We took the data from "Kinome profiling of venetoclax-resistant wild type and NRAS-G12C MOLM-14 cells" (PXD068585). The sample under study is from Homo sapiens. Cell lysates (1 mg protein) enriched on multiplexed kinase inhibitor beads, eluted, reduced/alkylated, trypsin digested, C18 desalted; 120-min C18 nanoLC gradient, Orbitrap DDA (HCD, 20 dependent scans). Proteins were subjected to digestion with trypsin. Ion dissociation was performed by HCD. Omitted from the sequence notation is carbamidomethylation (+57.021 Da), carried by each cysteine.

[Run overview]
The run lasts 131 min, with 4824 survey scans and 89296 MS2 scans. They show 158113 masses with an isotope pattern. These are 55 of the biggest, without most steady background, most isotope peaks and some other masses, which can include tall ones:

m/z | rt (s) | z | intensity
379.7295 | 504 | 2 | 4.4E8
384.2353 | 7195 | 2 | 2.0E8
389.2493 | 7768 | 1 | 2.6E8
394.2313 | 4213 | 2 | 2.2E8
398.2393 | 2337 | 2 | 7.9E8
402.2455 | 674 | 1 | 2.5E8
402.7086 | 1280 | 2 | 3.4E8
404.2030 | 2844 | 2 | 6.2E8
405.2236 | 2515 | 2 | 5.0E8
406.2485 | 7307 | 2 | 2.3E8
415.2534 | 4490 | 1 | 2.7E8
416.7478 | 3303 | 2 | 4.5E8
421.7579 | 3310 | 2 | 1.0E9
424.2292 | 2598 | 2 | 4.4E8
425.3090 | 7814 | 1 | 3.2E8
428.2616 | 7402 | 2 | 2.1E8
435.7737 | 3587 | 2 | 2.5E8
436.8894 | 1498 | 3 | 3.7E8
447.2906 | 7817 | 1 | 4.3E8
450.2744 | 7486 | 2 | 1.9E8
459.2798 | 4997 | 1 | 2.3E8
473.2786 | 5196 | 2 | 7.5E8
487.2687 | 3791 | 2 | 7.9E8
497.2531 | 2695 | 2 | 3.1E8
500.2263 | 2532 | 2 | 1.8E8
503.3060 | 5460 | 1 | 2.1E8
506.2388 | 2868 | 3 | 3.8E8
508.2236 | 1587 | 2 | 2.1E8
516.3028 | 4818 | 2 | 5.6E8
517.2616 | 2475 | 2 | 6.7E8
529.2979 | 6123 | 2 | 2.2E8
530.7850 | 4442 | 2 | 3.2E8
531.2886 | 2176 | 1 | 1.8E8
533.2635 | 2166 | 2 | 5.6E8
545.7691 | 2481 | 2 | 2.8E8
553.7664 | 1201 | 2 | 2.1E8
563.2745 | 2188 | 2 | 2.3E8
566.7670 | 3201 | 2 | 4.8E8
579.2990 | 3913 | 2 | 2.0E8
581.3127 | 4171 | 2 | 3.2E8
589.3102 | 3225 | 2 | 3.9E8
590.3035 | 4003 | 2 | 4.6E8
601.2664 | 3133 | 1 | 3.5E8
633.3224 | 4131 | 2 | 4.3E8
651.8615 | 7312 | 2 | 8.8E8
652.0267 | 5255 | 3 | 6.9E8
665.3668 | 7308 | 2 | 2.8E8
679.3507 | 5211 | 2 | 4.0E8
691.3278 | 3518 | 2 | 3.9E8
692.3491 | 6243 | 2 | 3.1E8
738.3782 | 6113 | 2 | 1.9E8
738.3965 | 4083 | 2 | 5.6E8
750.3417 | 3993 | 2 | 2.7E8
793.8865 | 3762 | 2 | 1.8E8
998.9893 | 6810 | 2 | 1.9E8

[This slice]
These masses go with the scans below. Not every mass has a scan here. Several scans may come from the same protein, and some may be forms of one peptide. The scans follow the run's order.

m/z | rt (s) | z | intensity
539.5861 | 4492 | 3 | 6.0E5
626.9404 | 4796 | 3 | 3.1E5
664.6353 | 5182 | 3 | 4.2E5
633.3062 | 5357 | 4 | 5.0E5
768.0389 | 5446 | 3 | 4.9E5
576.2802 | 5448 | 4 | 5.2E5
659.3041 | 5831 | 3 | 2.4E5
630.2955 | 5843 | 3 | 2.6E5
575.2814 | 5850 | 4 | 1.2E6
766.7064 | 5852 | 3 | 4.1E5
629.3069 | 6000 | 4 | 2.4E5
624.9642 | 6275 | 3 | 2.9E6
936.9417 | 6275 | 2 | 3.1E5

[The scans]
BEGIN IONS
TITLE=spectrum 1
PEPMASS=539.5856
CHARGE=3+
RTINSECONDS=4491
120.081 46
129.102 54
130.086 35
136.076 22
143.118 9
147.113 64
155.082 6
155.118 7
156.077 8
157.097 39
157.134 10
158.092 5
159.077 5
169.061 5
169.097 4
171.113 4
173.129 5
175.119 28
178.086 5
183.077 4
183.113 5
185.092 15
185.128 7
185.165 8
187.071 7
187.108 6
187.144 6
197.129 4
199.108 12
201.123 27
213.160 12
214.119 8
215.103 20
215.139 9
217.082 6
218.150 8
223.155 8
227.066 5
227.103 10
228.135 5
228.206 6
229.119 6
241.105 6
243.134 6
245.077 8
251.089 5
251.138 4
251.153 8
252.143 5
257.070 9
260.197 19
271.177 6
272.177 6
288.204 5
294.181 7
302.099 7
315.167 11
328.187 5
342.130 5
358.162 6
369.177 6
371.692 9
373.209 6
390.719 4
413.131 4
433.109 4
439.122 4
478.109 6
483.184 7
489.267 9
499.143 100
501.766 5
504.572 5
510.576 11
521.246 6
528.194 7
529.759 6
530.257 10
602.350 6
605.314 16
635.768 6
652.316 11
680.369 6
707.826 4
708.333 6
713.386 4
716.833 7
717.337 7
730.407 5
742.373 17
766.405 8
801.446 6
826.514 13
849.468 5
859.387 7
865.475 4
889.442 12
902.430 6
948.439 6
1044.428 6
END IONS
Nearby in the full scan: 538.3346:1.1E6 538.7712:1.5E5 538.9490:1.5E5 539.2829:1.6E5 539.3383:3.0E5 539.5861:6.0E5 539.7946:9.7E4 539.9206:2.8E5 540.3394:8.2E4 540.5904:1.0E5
Ions assigned:
y1+	147.113
y1-H2O+	129.102
imm(F)	120.081
a2+	157.097
y1-NH3+	130.086
y2+	260.197
y6+	742.373
y5+	605.314
b2+	185.092
y7+	889.442
y11++	652.316
y13+++	510.576
y6++	371.692
internal HSEE	483.184
internal PEDAD	528.194
y12++ 13C	717.337
internal DAD	302.099
y12++	716.833
y12-H2O++ 13C	708.333
y8++	501.766
internal PED	342.130
y12-H2O++	707.826
Rank 1: SPEDADLFHSEEIK (firm)

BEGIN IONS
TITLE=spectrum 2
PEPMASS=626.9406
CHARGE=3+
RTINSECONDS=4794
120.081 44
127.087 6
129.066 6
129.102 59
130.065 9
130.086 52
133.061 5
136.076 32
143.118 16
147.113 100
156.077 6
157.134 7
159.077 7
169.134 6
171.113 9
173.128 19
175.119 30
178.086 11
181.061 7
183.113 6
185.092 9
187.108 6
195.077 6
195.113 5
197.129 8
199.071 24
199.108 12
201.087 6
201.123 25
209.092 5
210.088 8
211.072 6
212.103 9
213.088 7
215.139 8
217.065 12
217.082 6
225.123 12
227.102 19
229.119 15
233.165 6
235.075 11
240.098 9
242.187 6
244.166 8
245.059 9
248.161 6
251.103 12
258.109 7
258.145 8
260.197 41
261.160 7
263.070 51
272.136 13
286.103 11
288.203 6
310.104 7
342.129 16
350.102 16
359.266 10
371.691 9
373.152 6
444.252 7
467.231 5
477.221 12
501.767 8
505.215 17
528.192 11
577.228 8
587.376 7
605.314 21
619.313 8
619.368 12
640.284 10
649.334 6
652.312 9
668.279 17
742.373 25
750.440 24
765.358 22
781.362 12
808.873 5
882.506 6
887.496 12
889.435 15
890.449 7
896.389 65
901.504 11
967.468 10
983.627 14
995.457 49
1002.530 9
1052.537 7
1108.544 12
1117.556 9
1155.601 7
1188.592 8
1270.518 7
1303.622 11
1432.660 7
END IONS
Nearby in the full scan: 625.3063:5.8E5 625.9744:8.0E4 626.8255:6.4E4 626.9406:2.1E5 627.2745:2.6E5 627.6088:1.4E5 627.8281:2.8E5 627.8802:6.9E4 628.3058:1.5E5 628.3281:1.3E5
Relative to scan 1, the neutral mass is about 262.07 Da heavier. The peaks in common include scan 1's y1+, y2+, y5+, y6+, y6++, y7+, y8++ and y11++.
Ions assigned:
y1+	147.113
y1-H2O+	129.102
y1-NH3+	130.086
b2+	263.070
imm(F)	120.081
y2+	260.197
y6+	742.373
b2-CH4SO+	199.071
y13++	765.358
y5+	605.314
internal PED	342.129
b3+	350.102
y7+	889.435
b3-CH4SO+	286.103
y11+	1303.622
internal PEDAD	528.192
a2+	235.075
b2-H2O+	245.059
y6++	371.691
y11++	652.312
y9+	1117.556
y8+	1002.530
y8++	501.767
y10+	1188.592
y12+	1432.660
y2-H2O+	242.187
y14++	808.873
Rank 1: M(ox)DSPEDADLFHSEEIK (firm)

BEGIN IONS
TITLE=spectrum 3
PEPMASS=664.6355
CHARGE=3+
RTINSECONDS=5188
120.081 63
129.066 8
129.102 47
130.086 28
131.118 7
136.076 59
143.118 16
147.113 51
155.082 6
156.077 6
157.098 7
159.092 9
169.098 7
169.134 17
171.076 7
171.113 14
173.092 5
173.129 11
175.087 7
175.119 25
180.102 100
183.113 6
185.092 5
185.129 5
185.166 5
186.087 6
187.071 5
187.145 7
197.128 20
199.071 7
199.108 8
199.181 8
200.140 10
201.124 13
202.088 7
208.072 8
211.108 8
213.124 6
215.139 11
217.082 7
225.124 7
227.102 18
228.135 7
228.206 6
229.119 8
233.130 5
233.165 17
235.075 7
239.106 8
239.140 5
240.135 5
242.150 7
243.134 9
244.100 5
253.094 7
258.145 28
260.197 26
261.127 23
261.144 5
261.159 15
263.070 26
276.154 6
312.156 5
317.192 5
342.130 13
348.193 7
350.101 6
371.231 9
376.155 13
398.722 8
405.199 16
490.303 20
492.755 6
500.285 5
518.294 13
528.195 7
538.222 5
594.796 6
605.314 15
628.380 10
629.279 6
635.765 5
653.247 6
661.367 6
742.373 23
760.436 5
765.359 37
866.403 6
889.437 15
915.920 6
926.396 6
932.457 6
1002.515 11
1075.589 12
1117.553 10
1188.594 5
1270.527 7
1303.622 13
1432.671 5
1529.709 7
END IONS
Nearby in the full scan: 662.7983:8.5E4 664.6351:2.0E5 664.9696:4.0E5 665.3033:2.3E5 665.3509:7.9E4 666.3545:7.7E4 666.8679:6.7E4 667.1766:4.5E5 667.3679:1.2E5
Against scan 2, this peptide measures about 113.08 Da heavier. The peaks in common include scan 2's y6+, y7+, y8+, y9+, y10+, y11+, y12+ and y13++. Moved by the same mass: that scan's b2+ to 376.155 (b3+ here).
Ions assigned:
imm(F)	120.081
y1+	147.113
y1-H2O+	129.102
y13++	765.359
y1-NH3+	130.086
y2+	260.197
y6+	742.373
b2+	261.127
b2-CH4SO+	197.128
y5+	605.314
y7+	889.437
internal PED	342.130
b3+	376.155
y11+	1303.622
y8+	1002.515
y9+	1117.553
y3-H2O+	371.231
internal PEDAD	528.195
y13+	1529.709
y8-H2O++	492.755
y10++	594.796
internal M(ox)DS	350.101
a2+	233.130
b3-CH4SO+	312.156
y10+	1188.594
y12+	1432.671
Rank 1: LM(ox)DSPEDADLFHSEEIK (firm)

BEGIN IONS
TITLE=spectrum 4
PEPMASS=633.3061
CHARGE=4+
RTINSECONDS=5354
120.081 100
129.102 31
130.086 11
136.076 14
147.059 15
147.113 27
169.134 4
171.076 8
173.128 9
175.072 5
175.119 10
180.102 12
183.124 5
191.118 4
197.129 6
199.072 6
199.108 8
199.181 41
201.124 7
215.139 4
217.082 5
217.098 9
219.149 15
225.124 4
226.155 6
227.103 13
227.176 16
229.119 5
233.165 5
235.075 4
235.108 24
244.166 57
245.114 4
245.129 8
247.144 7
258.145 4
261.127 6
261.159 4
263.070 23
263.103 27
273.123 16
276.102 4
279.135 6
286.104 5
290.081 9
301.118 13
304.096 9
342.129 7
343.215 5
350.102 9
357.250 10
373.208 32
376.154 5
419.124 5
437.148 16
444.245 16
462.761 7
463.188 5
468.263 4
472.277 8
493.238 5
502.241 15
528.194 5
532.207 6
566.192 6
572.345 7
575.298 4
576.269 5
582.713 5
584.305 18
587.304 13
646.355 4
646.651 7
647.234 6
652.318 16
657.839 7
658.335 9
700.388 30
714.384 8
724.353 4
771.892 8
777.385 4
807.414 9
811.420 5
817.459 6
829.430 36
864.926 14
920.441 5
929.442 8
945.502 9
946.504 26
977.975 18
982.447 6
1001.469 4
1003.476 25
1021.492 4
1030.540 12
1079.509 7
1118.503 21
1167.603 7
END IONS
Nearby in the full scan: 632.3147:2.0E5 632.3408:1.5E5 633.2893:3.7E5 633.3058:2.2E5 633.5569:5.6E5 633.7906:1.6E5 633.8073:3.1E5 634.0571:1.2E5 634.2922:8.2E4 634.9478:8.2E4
Ions assigned:
imm(F)	120.081
a2+	199.181
y3+	373.208
y1-H2O+	129.102
y1+	147.113
y10++	584.305
y17++	977.975
y17+++	652.318
b2+	227.176
y4+	444.245
y15++	864.926
y9+	1030.540
y1-NH3+	130.086
internal M(ox)DS	350.102
y11++ 13C	658.335
y14++	807.414
y13++	771.892
y16++	929.442
y12++	714.384
internal PED	342.129
y11++	657.839
y5+	572.345
y10+	1167.603
b19++	1079.509
internal PEDAD	528.194
y6++	343.215
internal LM(ox)DS	463.188
y16-H2O++	920.441
b5+	576.269
internal LM(ox)D	376.154
y18++	1021.492
y2-H2O+	258.145
y10-H2O++	575.298
Rank 1: ILM(ox)DSPEDADLFHSEEIKAPEK (firm)

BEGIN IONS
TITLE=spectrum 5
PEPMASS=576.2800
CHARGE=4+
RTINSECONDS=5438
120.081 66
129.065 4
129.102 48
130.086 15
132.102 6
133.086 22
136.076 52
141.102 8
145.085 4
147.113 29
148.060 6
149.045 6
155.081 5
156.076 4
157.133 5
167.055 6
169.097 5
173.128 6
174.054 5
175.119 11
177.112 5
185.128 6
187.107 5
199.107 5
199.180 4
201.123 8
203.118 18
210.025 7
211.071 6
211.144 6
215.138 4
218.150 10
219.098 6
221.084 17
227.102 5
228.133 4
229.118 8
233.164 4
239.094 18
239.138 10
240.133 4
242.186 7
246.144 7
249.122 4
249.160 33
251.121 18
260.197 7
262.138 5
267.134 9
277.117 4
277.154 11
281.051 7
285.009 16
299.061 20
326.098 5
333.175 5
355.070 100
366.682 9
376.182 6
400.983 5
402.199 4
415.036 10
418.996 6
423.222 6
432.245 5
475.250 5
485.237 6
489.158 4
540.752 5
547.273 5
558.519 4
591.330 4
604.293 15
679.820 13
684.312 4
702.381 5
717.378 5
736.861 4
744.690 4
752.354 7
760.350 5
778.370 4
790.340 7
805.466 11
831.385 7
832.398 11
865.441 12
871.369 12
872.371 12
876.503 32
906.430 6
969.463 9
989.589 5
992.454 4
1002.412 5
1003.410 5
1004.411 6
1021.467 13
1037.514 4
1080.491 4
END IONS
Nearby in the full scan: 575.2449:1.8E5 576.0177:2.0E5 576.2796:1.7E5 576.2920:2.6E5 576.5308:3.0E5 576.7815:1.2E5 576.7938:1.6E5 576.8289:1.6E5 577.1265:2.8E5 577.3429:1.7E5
Ions assigned:
imm(F)	120.081
y1-H2O+	129.102
y1+	147.113
y1-NH3+	130.086
y5+	604.293
y11++	679.820
y7+	832.398
y8+	969.463
a2+	141.102
b7+	831.385
y3+	376.182
y8++	485.237
y9-NH3++	540.752
y4+	475.250
y6+	717.378
y2+	262.138
internal PEKEEF	760.350
b2+	169.097
y18++++	558.519
b6+	684.312
y9-NH3+	1080.491
Rank 1: APEKEEFLAW(kyn)QHDLEVNDK (good)

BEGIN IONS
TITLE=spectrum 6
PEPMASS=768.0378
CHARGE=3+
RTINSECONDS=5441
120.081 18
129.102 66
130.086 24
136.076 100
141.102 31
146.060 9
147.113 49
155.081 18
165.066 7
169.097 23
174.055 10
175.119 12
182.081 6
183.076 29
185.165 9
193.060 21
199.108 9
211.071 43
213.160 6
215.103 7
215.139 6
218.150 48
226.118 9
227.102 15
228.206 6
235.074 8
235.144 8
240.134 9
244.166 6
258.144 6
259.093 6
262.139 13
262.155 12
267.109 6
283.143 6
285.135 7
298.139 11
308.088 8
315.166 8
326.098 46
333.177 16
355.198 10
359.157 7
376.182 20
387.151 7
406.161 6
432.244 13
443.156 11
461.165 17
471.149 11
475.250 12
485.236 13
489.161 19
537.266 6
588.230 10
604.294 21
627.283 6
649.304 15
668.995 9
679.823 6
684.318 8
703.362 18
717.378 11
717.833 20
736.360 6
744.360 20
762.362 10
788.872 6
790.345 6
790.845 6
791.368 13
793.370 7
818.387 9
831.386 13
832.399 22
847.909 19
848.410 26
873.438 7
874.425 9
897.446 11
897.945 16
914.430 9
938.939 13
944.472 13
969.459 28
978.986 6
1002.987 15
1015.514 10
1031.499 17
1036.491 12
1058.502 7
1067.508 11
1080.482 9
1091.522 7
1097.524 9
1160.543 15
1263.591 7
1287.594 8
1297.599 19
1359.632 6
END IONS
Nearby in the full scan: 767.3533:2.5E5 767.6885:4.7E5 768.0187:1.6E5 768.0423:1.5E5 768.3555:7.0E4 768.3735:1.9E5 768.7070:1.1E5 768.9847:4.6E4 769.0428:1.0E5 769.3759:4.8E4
The same neutral mass as scan 5, in a different charge state and at about the same time. Recurring here: scan 5's y3+, y4+, y5+, y6+, y7+, y8+, y8++ and y11++.
Ions assigned:
y1-H2O+	129.102
y1+	147.113
a2+	141.102
y8+	969.459
y1-NH3+	130.086
b2+	169.097
y7+	832.399
y5+	604.294
y18+++	744.360
y3+	376.182
imm(F)	120.081
y16++	1002.987
y8++	485.236
y15++	938.939
y2+	262.139
b8+	944.472
b7+	831.386
y4+	475.250
y17++	1067.508
b3+	298.139
y6+	717.378
b9+	1015.514
prec-NH3+++	762.362
internal PEK	355.198
b15++	914.430
y14++	874.425
y9+	1097.524
y16+++	668.995
y10+	1287.594
b6+	684.318
y3-NH3+	359.157
y17-H2O++	1058.502
b13++	793.370
y11++	679.823
b5-H2O+	537.266
internal EEF	406.161
y12++	736.360
Rank 1: APEKEEFLAW(kyn)QHDLEVNDK (good)

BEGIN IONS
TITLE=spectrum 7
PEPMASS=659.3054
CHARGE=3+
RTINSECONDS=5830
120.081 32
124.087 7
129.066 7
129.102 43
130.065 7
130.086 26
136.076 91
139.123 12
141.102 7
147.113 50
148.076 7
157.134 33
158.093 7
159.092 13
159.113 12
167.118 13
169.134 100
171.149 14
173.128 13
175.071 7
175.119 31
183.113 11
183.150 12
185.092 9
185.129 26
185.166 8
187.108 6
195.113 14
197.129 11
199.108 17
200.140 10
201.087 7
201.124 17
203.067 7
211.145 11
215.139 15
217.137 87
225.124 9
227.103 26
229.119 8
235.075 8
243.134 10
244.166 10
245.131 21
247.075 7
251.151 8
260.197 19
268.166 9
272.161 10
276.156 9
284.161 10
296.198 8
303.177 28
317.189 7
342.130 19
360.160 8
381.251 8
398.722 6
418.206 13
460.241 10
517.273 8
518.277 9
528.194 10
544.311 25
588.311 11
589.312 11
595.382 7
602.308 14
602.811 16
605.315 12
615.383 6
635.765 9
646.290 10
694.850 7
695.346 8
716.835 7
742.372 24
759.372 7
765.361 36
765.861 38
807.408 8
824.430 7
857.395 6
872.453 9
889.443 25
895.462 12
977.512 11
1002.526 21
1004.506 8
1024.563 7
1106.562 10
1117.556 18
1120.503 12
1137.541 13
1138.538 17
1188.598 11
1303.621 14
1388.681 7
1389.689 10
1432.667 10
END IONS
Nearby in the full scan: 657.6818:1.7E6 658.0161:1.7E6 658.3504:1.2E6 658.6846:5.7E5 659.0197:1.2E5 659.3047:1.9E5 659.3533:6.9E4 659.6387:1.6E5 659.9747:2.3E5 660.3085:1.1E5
Against scan 3, this peptide measures about 15.99 Da lighter. Shared peaks include that scan's y6+, y7+, y8+, y9+, y10+, y11+, y12+ and y13++. Shifted by that mass: scan 3's b2+ to 245.131, b3+ to 360.160.
Ions assigned:
a2+	217.137
y1+	147.113
y1-H2O+	129.102
y13++ 13C	765.861
y13++	765.361
imm(F)	120.081
y1-NH3+	130.086
y7+	889.443
y6+	742.372
y8+	1002.526
b2+	245.131
internal PED	342.130
y2+	260.197
y9+	1117.556
y11+	1303.621
y5+	605.315
y10+	1188.598
y12+	1432.667
internal PEDAD	528.194
y4+	518.277
b3+	360.160
y12++	716.835
y15-H2O++	857.395
Rank 1: LMDSPEDADLFHSEEIK (firm)

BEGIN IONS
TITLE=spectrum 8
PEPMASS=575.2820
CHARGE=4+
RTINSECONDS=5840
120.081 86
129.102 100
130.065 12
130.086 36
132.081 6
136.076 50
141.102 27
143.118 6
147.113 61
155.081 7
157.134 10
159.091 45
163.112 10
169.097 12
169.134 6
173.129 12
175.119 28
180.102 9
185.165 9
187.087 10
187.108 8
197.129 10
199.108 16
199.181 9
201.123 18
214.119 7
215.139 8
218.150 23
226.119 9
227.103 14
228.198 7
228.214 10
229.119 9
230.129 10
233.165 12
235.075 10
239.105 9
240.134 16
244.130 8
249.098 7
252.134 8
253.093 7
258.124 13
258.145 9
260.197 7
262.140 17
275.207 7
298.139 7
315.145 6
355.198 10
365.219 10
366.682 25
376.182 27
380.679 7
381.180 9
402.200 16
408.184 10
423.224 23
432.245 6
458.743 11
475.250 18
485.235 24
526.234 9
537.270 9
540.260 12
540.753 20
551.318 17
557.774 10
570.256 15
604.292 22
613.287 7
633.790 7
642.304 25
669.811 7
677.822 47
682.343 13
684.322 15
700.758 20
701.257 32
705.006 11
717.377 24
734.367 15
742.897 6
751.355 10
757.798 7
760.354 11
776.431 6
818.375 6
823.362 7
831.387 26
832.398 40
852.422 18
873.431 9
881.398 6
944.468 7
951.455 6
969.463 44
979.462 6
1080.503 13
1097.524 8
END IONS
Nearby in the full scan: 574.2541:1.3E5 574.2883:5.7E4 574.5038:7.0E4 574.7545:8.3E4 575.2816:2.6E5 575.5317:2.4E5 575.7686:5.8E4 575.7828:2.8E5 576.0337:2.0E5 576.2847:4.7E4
Against scan 5, the neutral mass is about 3.99 Da lighter. The peaks in common include scan 5's y2+, y3+, y4+, y5+, y6+, y7+, y8+ and y8++. Moved by the same mass, divided by the ion's charge: scan 5's y11++ to 677.822.
Ions assigned:
y1-H2O+	129.102
imm(F)	120.081
y1+	147.113
y11++	677.822
imm(W)	159.091
y8+	969.463
y7+	832.398
y1-NH3+	130.086
y3+	376.182
a2+	141.102
b7+	831.387
y10++	642.304
y6+	717.377
y8++	485.235
y5+	604.292
y9-NH3++	540.753
y4+	475.250
internal DL-CO	201.123
y2+	262.140
internal EK-H2O	240.134
internal PE-CO	199.108
b6+	684.322
y12++	734.367
internal PE	227.103
internal AW	258.124
y9-NH3+	1080.503
b2+	169.097
y9-H2O++	540.260
internal PEKEEF	760.354
internal AW-CO	230.129
internal PEK	355.198
b5-H2O+	537.270
internal EK	258.145
internal DL	229.119
y9+	1097.524
y2-H2O+	244.130
y10-NH3++	633.790
b3+	298.139
internal PEKEE	613.287
b8+	944.468
internal VN	214.119
internal HD	253.093
y8-H2O+	951.455
internal WQ	315.145
Rank 1: APEKEEFLAWQHDLEVNDK (firm)

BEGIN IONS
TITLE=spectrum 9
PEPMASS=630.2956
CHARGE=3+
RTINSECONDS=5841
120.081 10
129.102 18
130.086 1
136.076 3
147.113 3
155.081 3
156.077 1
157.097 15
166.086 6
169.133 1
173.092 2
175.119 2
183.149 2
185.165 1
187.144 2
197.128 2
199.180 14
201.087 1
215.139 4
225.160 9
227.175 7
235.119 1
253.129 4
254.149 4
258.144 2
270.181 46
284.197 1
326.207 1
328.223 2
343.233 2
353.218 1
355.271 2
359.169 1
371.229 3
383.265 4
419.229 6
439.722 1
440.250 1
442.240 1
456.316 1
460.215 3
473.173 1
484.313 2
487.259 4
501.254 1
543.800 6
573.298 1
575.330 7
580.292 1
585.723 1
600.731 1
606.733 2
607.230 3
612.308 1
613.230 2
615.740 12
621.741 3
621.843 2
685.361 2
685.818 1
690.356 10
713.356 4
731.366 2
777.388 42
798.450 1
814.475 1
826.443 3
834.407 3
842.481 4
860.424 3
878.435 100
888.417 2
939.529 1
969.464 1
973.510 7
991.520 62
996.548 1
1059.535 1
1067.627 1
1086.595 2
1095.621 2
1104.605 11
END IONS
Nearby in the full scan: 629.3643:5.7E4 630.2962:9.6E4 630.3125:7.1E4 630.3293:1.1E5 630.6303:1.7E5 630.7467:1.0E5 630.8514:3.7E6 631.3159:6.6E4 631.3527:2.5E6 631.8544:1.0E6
Ions assigned: none made
Rank 1: unassigned

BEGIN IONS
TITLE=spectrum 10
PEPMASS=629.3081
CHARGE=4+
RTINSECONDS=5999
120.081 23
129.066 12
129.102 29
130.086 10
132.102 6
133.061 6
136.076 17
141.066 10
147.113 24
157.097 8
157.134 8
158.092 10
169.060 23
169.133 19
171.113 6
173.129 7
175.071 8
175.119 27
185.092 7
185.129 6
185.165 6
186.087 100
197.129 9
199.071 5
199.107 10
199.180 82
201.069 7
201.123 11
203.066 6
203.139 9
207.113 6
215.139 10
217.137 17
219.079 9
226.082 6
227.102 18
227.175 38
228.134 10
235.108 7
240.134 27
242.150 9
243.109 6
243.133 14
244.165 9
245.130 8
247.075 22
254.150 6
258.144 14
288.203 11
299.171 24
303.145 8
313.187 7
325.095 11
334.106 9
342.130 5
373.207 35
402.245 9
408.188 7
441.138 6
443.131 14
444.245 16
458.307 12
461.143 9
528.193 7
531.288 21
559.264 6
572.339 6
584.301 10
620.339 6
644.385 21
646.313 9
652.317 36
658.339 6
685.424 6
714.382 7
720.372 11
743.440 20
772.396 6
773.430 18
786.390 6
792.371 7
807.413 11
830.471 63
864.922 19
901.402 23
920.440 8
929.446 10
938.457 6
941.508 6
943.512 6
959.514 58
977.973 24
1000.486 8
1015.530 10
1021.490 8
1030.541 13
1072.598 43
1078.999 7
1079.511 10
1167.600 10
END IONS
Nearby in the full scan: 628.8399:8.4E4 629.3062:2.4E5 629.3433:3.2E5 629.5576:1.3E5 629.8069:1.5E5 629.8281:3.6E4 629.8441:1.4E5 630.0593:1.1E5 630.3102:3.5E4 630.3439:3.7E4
Against scan 4, this peptide measures about 15.99 Da lighter. The peaks in common include scan 4's y10++, y12++, y14++, y15++, y16++, y17++, y17+++ and y18++.
Ions assigned:
a2+	199.180
b2+	227.175
y17+++	652.317
y3+	373.207
y1-H2O+	129.102
y1+	147.113
y17++	977.973
imm(F)	120.081
b8+	901.402
y15++	864.922
y4+	444.245
y2-H2O+	258.144
y9+	1030.541
y14++	807.413
y10+	1167.600
y16++	929.446
y1-NH3+	130.086
y10++	584.301
internal MDS	334.106
y16-H2O++	920.440
y18++	1021.490
internal PEDAD	528.193
y12++	714.382
y19++	1078.999
y6+	685.424
y5+	572.339
y8+	943.512
internal PED	342.130
Rank 1: ILMDSPEDADLFHSEEIKAPEK (firm)

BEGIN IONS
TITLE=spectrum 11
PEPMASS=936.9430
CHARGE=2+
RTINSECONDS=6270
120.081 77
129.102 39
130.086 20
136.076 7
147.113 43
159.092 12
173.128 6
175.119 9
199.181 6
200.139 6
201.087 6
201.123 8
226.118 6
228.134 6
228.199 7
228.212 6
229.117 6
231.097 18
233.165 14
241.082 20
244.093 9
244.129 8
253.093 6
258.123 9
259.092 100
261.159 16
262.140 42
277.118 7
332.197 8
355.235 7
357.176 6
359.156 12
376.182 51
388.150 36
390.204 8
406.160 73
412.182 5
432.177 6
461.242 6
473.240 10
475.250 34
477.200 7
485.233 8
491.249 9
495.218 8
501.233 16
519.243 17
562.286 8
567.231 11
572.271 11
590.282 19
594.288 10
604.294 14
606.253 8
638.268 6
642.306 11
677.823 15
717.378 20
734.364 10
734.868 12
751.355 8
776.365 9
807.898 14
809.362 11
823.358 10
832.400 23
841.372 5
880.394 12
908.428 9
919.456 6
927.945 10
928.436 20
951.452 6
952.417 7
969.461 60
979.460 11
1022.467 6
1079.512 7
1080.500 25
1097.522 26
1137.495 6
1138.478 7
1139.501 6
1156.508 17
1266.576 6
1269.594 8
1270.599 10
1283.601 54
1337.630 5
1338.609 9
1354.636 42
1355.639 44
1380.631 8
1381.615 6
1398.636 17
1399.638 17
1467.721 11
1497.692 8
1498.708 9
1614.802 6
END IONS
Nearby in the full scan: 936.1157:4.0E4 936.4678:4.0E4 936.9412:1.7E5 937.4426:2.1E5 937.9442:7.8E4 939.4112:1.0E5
Compared with scan 8, the neutral mass is about 425.23 Da lighter. Shared peaks include scan 8's y6+, y7+, y8+, y8++, y9+, y10++, y11++ and y12++. Moved by the same mass: scan 8's b6+ to 259.092 (b2+ here), b7+ to 406.160 (b3+ here), b8+ to 519.243 (b4+ here).
Ions assigned:
b2+	259.092
imm(F)	120.081
b3+	406.160
y8+	969.461
y10+	1283.601
y3+	376.182
y11+ 13C	1355.639
y1+	147.113
y2+	262.140
y11+	1354.636
y1-H2O+	129.102
b3-H2O+	388.150
y4+	475.250
y9+	1097.522
y9-NH3+	1080.500
y7+	832.400
b2-H2O+	241.082
y1-NH3+	130.086
y6+	717.378
prec-NH3++	928.436
b5+	590.282
a2+	231.097
b11+ 13C	1399.638
b4+	519.243
b11+	1398.636
b9+	1156.508
b4-H2O+	501.233
internal FL	261.159
y11++	677.823
y5+	604.294
y13++	807.898
internal FL-CO	233.165
y3-NH3+	359.156
y12++ 13C	734.868
imm(W)	159.092
y12+	1467.721
y10++	642.306
internal WQHD	567.231
b5-H2O+	572.271
b10+ 13C	1270.599
y12++	734.364
a4+	491.249
internal AW	258.123
b12+ 13C	1498.708
b6+	776.365
b12+	1497.692
a5+	562.286
internal FLA	332.197
internal DL-CO	201.123
internal HDLE	495.218
b10+	1269.594
internal EFL	390.204
b11-H2O+	1380.631
y2-H2O+	244.129
y8++	485.233
y9-H2O+	1079.512
internal EF	277.118
y13+	1614.802
internal DL	229.117
internal EFLA	461.242
y10-NH3+	1266.576
b11-NH3+	1381.615
internal HD	253.093
y8-H2O+	951.452
Rank 1: EEFLAWQHDLEVNDK (firm)

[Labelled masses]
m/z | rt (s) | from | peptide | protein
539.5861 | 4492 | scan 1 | SPEDADLFHSEEIK | PRKAB1
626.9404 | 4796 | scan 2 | M(ox)DSPEDADLFHSEEIK | PRKAB1
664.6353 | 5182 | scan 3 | LM(ox)DSPEDADLFHSEEIK | PRKAB1
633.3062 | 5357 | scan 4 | ILM(ox)DSPEDADLFHSEEIKAPEK | PRKAB1
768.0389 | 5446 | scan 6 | APEKEEFLAW(kyn)QHDLEVNDK | PRKAB1
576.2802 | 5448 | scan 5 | APEKEEFLAW(kyn)QHDLEVNDK | PRKAB1
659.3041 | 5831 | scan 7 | LMDSPEDADLFHSEEIK | PRKAB1
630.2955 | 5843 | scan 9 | unknown | -
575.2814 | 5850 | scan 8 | APEKEEFLAWQHDLEVNDK | PRKAB1
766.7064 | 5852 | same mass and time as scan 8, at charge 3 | APEKEEFLAWQHDLEVNDK | PRKAB1
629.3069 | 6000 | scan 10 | ILMDSPEDADLFHSEEIKAPEK | PRKAB1
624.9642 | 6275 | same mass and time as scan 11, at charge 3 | EEFLAWQHDLEVNDK | PRKAB1
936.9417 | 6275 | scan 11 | EEFLAWQHDLEVNDK | PRKAB1

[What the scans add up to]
- Scans 1, 2, 3, 4, 5, 6, 7, 8, 10 and 11: 6 peptides of 5'-AMP-activated protein kinase subunit beta-1 (PRKAB1, Q9Y478). These scans cover residues 36-72 of its 270 residues.